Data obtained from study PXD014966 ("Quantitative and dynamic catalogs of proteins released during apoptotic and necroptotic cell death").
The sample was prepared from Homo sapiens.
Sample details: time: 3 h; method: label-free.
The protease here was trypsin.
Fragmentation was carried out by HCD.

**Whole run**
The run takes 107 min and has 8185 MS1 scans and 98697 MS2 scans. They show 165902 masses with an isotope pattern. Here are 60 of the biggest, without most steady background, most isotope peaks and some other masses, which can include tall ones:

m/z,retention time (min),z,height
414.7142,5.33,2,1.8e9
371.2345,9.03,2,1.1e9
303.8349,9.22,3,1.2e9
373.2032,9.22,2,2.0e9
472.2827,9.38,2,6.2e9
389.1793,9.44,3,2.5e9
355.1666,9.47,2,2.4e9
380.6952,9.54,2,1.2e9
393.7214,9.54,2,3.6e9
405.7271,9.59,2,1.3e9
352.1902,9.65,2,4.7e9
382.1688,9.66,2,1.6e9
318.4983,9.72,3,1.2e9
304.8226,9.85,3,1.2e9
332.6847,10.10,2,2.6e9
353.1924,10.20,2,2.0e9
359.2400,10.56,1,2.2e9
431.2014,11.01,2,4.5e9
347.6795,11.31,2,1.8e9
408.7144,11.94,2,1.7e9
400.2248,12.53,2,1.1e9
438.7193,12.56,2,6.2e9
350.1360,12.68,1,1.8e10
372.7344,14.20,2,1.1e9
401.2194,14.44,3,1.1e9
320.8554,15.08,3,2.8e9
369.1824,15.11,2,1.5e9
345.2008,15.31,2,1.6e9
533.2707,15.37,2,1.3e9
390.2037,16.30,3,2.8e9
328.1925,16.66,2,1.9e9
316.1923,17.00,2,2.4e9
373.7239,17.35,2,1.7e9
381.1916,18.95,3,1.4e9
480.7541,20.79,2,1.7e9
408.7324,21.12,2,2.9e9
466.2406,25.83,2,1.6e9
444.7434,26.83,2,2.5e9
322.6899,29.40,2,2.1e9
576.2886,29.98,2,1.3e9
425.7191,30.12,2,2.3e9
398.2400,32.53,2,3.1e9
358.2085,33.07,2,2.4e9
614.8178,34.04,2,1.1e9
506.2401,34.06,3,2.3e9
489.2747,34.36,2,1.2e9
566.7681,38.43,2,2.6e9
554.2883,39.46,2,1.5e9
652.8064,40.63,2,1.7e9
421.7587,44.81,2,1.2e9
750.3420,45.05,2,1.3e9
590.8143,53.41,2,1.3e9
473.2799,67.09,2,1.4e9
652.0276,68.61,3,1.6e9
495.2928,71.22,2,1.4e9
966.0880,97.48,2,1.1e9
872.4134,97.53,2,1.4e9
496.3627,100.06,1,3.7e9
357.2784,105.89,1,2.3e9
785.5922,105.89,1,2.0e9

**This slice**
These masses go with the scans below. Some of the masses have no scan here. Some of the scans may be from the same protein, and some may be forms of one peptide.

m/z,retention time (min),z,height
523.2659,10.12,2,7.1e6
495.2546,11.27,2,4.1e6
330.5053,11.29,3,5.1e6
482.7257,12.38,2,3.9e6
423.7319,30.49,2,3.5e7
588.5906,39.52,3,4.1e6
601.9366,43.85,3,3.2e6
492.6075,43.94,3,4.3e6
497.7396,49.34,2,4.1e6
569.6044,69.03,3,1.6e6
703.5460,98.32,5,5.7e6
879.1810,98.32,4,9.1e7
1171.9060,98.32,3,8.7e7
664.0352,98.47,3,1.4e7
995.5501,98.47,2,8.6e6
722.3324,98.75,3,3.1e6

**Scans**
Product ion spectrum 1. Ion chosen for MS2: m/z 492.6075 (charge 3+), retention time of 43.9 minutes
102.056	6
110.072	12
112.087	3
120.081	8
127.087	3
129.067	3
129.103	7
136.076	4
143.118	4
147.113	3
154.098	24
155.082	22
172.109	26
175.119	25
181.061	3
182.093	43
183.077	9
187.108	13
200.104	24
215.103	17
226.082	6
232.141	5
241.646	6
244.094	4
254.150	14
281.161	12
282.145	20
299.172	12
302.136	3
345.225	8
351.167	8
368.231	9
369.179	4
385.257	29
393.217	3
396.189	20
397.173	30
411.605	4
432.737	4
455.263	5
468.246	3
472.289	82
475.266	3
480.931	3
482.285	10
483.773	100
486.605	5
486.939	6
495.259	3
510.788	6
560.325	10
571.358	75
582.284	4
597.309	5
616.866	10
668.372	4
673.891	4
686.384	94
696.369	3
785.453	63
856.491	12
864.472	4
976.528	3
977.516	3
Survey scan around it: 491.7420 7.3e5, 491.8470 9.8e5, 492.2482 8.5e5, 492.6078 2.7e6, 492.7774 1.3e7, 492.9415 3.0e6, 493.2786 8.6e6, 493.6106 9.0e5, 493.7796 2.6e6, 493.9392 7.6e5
Annotation:
175.119	y1
232.141	y2
345.225	y3
482.285	y4
241.646	y4^2+
597.309	y5
864.472	y8
432.737	y8^2+
510.788	y9^2+
560.325	y10^2+
616.866	y11^2+
673.891	y12^2+
244.094	b2
226.082	b2-18
976.528	b9-18
977.516	b9-17
102.056	a1
486.605	prec-18^3+
110.072	imm. H
112.087	imm. R-17
486.939	prec-18^3+ isotope
Call: ENLVRPGIDHLGR (90%)

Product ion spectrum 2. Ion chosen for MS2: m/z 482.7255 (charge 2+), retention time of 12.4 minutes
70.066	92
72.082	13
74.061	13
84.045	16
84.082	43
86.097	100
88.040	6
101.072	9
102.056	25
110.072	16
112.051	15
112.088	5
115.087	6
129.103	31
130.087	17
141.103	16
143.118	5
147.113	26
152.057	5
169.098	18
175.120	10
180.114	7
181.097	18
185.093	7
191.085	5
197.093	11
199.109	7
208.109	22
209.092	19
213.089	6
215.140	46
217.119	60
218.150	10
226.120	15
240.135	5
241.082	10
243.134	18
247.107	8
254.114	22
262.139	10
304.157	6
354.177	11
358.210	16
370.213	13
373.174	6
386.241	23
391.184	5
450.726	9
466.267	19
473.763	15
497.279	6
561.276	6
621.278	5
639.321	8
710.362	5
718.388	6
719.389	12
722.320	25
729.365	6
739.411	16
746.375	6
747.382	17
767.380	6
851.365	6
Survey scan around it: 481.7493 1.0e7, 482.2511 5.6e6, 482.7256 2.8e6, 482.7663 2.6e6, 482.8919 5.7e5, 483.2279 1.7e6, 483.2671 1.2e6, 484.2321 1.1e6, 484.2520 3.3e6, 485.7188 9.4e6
Annotation:
147.113	y1
262.139	y2
391.184	y3
621.278	y5
722.320	y6
851.365	y7
243.134	b2
129.103	y1-18
130.087	y1-17
373.174	y3-18
215.140	a2
74.061	imm. T
84.045	imm. E-18
84.082	imm. K-17
86.097	imm. L/I
88.040	imm. D
102.056	imm. E
Call: LETTEEDK (90%)

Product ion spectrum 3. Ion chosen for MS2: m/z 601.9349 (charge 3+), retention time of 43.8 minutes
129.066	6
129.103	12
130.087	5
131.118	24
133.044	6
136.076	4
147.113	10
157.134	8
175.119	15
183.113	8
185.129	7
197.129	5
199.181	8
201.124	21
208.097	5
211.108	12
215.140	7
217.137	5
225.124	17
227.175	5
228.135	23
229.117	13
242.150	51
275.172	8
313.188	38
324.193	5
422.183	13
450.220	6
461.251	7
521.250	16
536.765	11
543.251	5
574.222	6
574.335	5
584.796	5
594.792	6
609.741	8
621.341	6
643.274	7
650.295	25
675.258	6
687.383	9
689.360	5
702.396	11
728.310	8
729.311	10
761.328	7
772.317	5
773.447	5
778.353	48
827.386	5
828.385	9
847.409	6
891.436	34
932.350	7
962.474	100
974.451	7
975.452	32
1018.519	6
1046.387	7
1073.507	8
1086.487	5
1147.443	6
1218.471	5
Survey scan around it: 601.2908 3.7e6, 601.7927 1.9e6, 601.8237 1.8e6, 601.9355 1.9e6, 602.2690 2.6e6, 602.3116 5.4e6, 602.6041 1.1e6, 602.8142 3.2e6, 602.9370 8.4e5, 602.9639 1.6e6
Annotation:
175.119	y1
643.274	y5
772.317	y6
932.350	y7
1046.387	y8
1147.443	y9
574.222	y9^2+
1218.471	y10
609.741	y10^2+
675.258	y11^2+
229.117	b2
211.108	b2-18
324.193	b3-18
201.124	a2
133.044	imm. C(cam)
Call: EVIIMATNC[+57.0215]ENC[+57.0215]GHR (99%)
Probably co-isolated: LQALQEVC[+57.0215]SR/2 at m/z 602.31, with b2 242.150, b3 313.188, y3 422.183, y4 521.250, y5 650.295, y6 778.353, y7 891.436, y8 962.474

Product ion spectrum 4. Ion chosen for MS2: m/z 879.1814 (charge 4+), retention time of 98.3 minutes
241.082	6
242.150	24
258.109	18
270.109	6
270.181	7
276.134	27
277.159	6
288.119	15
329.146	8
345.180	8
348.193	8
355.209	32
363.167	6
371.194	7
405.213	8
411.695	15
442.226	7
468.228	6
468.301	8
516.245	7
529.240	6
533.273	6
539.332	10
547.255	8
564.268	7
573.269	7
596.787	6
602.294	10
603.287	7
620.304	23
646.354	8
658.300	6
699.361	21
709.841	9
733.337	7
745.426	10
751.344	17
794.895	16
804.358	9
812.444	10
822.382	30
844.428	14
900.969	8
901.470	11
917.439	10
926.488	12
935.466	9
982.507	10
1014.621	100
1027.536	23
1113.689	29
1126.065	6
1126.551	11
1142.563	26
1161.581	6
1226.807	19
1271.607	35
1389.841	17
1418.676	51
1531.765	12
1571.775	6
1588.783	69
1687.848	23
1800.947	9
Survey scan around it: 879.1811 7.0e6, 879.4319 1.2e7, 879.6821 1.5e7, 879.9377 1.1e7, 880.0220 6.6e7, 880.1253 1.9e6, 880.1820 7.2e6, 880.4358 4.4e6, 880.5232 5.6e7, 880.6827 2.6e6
Annotation:
355.209	y3
539.332	y5
699.361	y6
812.444	y7
926.488	y8
1027.536	y9
1142.563	y10
1271.607	y11
1418.676	y12
709.841	y12^2+
1531.765	y13
1588.783	y14
794.895	y14^2+
1687.848	y15
844.428	y15^2+
1800.947	y16
900.969	y16^2+
982.507	y17^2+
1126.065	y20^2+
1161.581	y21^2+
276.134	b2
363.167	b3
620.304	b6
751.344	b7
822.382	b8
935.466	b9
602.294	b6-18
733.337	b7-18
258.109	int(QE)
270.109	int(EAS-18)
270.181	int(LVG)
288.119	int(EAS)
329.146	int(QEA)
345.180	int(SSAV)
348.193	int(AYL)
371.194	int(LQE)
901.470	y16^2+ isotope
Call: FQSSAVMALQEASEAYLVGLFEDTNLC[+57.0215]AIHAK (99%)
Probably co-isolated: GALQYLVPILTQTLTK/2 at m/z 880.02, with b3 242.150, b5 533.273, b6 646.354, b7 745.426, y9 1014.621, y10 1113.689, y12 1389.841

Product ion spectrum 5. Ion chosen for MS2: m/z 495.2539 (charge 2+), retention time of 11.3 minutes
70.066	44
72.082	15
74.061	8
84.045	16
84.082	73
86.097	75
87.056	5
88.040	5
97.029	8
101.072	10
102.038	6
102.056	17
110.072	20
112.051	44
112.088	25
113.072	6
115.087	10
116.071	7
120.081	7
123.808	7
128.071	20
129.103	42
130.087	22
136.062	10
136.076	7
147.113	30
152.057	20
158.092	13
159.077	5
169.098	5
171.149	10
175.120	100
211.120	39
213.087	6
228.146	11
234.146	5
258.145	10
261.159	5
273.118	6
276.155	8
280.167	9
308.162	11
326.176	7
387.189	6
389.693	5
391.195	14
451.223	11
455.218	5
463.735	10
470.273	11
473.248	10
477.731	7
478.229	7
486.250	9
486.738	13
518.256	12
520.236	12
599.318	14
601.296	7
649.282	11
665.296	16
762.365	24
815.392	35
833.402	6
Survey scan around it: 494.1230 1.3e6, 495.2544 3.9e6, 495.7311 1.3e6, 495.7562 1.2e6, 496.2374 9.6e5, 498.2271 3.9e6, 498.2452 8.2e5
Annotation:
175.120	y1
391.195	y3
520.236	y4
649.282	y5
762.365	y6
228.146	b2
470.273	b4
599.318	b5
815.392	b7
158.092	y1-17
273.118	y2-17
451.223	y7-17^2+
211.120	b2-17
486.250	prec-18^2+
486.738	prec-17^2+
74.061	imm. T
84.045	imm. E-18
86.097	imm. L/I
88.040	imm. D
102.056	imm. E
112.088	imm. R-17
Call: ARLEETDR (99%)

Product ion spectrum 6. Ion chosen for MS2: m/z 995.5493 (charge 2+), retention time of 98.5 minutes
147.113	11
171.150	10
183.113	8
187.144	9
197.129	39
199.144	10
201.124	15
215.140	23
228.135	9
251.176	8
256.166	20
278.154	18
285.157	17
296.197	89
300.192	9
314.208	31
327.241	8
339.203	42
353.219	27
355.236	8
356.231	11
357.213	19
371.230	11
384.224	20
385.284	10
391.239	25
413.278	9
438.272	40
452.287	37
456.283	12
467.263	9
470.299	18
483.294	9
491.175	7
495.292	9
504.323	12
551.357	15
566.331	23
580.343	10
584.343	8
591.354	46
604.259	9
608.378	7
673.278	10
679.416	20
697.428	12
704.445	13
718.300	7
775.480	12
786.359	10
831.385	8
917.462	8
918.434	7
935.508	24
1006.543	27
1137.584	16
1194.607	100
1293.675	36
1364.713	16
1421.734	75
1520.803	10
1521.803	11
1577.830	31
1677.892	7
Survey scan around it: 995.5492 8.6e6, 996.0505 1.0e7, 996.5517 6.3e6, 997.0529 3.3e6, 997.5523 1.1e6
Annotation:
147.113	y1
278.154	y2
391.239	y3
504.323	y4
591.354	y5
704.445	y6
775.480	y7
935.508	y8
1006.543	y9
1137.584	y10
1194.607	y11
1293.675	y12
1364.713	y13
1421.734	y14
1520.803	y15
1577.830	y16
215.140	b2
314.208	b3
413.278	b4
470.299	b5
697.428	b8
197.129	b2-18
296.197	b3-18
452.287	b5-18
551.357	b6-18
608.378	b7-18
679.416	b8-18
187.144	a2
385.284	a4
171.150	int(VV-28)
183.113	int(TV-18)
199.144	int(VV)
201.124	int(TV)
228.135	int(VGA)
256.166	int(VVG)
285.157	int(GVGA)
300.192	int(TVV)
355.236	int(VVGV)
357.213	int(TVVG)
1521.803	y15 isotope
Call: ITVVGVGAVGMAC[+57.0215]AISILMK (99%)

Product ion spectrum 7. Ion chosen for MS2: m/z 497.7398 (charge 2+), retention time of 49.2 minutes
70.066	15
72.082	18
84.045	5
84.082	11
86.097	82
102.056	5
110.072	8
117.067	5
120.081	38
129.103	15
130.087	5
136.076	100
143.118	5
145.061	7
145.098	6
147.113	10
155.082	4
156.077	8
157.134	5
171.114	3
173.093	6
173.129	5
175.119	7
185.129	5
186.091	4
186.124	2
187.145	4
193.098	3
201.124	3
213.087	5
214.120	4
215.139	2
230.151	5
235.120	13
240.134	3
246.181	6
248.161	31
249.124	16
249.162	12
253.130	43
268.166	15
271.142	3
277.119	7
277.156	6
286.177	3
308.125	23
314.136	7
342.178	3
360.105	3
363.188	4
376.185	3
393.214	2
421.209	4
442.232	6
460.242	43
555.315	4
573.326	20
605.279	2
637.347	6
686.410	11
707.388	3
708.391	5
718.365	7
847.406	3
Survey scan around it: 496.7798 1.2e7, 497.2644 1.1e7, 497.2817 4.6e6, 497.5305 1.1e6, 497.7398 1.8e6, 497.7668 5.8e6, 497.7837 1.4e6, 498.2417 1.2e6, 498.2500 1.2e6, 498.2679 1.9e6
Annotation:
147.113	y1
246.181	y2
605.279	y5
718.365	y6
847.406	y7
277.119	b2
129.103	y1-18
130.087	y1-17
249.124	a2
360.105	int(DED)
72.082	imm. V
84.045	imm. E-18
84.082	imm. K-17
86.097	imm. L/I
102.056	imm. E
120.081	imm. F
Call: FELDEDVK (99%)
Probably co-isolated: SGYLLPDTK/2 at m/z 497.27, with b2 145.061, y2 248.161, b3 308.125, y3 363.188, b4 421.209, y4 460.242, y5 573.326, y6 686.410

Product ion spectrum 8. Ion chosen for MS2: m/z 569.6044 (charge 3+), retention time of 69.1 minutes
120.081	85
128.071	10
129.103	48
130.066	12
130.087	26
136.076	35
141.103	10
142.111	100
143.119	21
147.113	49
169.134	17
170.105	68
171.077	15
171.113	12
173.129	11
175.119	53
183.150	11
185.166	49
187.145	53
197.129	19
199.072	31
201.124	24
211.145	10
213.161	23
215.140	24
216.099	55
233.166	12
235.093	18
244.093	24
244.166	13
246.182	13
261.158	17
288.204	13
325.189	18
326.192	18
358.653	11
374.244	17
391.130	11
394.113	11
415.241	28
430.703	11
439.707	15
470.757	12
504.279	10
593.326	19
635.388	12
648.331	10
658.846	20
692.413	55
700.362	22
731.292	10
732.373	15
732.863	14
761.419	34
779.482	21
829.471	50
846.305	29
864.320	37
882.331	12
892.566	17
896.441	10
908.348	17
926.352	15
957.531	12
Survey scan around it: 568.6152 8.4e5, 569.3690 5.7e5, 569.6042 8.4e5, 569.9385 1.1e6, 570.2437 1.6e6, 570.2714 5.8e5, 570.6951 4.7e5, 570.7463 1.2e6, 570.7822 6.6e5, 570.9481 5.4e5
Annotation:
175.119	y1
288.204	y2
635.388	y5
692.413	y6
829.471	y7
415.241	y7^2+
957.531	y8
593.326	y10^2+
658.846	y11^2+
244.093	b2
391.130	b3
470.757	y8-17^2+
216.099	a2
374.244	int(LFL)
394.113	int(M[+15.9949]MD)
120.081	imm. F
Call: [+57.0215]-GEM[+15.9949]MDLQHGSLFLR (70%)

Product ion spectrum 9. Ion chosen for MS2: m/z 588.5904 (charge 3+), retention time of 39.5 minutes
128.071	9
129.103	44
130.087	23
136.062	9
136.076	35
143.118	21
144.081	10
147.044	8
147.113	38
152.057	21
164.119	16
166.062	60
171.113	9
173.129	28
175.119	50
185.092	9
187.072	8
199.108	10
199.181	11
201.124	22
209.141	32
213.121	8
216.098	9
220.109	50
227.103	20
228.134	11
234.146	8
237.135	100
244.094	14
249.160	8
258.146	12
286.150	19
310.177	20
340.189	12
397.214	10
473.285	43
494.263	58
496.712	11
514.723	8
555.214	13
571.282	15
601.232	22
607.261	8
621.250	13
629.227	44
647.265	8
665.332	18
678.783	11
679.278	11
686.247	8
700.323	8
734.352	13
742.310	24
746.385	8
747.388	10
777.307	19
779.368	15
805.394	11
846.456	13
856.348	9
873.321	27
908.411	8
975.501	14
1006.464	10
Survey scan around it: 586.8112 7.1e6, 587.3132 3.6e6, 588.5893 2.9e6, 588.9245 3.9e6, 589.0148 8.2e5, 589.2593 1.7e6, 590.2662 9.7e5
Annotation:
147.113	y1
310.177	y2
397.214	y3
199.108	y3^2+
494.263	y4
665.332	y6
779.368	y7
908.411	y8
237.135	b2
629.227	b5
742.310	b6
856.348	b7
129.103	y1-18
130.087	y1-17
209.141	a2
601.232	a5
136.076	imm. Y
Call: VHPEIINENGNPSYK, carrying an iron(III) ion in place of three protons (+52.911 Da) at an undetermined site (90%)

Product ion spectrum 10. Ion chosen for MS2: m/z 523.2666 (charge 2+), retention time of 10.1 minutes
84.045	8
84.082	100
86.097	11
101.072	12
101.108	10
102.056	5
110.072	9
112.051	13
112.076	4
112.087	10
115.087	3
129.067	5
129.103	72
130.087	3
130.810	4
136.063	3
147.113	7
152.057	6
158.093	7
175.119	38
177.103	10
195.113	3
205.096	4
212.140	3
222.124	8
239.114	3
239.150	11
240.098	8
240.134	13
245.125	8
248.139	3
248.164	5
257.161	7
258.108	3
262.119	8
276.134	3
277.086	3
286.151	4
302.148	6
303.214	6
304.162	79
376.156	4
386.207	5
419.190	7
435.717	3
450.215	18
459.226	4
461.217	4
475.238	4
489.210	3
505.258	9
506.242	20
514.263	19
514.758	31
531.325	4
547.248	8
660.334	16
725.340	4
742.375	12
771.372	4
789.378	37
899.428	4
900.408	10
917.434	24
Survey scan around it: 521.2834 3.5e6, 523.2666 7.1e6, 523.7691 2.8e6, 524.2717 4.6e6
Annotation:
175.119	y1
304.162	y2
419.190	y3
547.248	y4
660.334	y5
789.378	y6
917.434	y7
459.226	y7^2+
257.161	b2
386.207	b3
742.375	b6
158.093	y1-17
286.151	y2-18
771.372	y6-18
899.428	y7-18
900.408	y7-17
450.215	y7-18^2+
239.150	b2-18
240.134	b2-17
101.108	a1
514.263	prec-18^2+
514.758	prec-17^2+
240.098	int(QE-18)
258.108	int(QE)
84.045	imm. E-18
84.082	imm. K-17
86.097	imm. L/I
101.072	imm. Q
102.056	imm. E
112.087	imm. R-17
Call: KQELQDER (99%)

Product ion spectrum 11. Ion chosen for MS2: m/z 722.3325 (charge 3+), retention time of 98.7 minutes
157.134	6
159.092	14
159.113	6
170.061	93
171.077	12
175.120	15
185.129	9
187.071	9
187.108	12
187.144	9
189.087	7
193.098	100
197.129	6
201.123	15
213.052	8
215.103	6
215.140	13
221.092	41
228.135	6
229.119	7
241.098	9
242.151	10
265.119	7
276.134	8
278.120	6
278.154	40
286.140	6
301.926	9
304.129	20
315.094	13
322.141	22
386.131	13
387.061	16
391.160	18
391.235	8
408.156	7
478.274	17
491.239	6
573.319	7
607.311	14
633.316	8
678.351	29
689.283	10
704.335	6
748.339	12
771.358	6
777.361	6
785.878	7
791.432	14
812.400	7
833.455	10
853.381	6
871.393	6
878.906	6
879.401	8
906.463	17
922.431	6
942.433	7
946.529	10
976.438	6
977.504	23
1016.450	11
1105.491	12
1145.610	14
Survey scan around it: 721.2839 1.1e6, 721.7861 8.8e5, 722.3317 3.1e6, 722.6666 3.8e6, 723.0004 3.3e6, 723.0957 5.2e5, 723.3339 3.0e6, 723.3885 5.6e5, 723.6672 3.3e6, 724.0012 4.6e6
Annotation: none
Call: unknown

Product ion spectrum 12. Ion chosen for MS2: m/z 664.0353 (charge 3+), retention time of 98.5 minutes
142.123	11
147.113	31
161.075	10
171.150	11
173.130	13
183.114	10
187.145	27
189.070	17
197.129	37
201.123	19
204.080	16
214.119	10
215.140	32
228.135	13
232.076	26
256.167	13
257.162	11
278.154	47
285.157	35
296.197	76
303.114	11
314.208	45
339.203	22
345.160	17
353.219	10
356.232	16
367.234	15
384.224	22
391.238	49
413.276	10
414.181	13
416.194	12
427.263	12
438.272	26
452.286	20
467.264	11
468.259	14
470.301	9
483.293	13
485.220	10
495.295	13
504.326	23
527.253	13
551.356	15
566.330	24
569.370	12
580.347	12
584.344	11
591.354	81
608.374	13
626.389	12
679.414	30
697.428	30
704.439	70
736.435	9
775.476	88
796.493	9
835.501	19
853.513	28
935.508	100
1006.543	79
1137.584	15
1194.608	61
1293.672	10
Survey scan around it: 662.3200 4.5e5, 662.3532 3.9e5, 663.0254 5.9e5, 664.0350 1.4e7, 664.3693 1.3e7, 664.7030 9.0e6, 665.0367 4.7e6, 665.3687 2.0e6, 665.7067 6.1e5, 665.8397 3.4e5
The same neutral mass as scan 6, at another charge and at about the same time. The peaks in common include scan 6's y5, y6, y7, y8, y9, y10, y11 and y12.
Annotation:
147.113	y1
278.154	y2
391.238	y3
504.326	y4
591.354	y5
704.439	y6
775.476	y7
935.508	y8
468.259	y8^2+
1006.543	y9
1137.584	y10
1194.608	y11
1293.672	y12
215.140	b2
314.208	b3
413.276	b4
470.301	b5
569.370	b6
626.389	b7
697.428	b8
796.493	b9
853.513	b10
197.129	b2-18
296.197	b3-18
452.286	b5-18
551.356	b6-18
608.374	b7-18
679.414	b8-18
835.501	b10-18
187.145	a2
161.075	int(GM-28)
173.130	int(TV-28)
183.114	int(TV-18)
189.070	int(GM)
201.123	int(TV)
204.080	int(AC[+57.0215]-28)
214.119	int(GVG)
228.135	int(VGA)
232.076	int(AC[+57.0215])
256.167	int(VVG)
285.157	int(GVGA)
303.114	int(AC[+57.0215]A)
345.160	int(C[+57.0215]AI)
416.194	int(AC[+57.0215]AI)
Call: ITVVGVGAVGMAC[+57.0215]AISILMK (99%)

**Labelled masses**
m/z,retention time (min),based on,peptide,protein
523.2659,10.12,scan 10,KQELQDER,ROCK2
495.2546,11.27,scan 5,ARLEETDR,QARS1
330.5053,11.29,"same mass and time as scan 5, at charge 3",ARLEETDR,QARS1
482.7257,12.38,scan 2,LETTEEDK,TRMT10C
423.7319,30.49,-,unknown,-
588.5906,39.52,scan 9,"VHPEIINENGNPSYK, carrying an iron(III) ion in place of three protons (+52.911 Da) at an undetermined site",TXNDC12
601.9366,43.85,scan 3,EVIIMATNC[+57.0215]ENC[+57.0215]GHR,ZPR1
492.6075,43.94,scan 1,ENLVRPGIDHLGR,SCAF8
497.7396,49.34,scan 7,FELDEDVK,USP5
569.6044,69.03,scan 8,[+57.0215]-GEM[+15.9949]MDLQHGSLFLR (uncertain),"LDHA, if the peptide is right"
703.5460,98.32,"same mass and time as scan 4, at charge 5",FQSSAVMALQEASEAYLVGLFEDTNLC[+57.0215]AIHAK,H3C15
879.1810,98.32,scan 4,FQSSAVMALQEASEAYLVGLFEDTNLC[+57.0215]AIHAK,H3C15
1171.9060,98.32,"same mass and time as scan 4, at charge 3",FQSSAVMALQEASEAYLVGLFEDTNLC[+57.0215]AIHAK,H3C15
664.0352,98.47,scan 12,ITVVGVGAVGMAC[+57.0215]AISILMK,LDHA
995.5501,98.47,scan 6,ITVVGVGAVGMAC[+57.0215]AISILMK,LDHA
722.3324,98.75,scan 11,unknown,-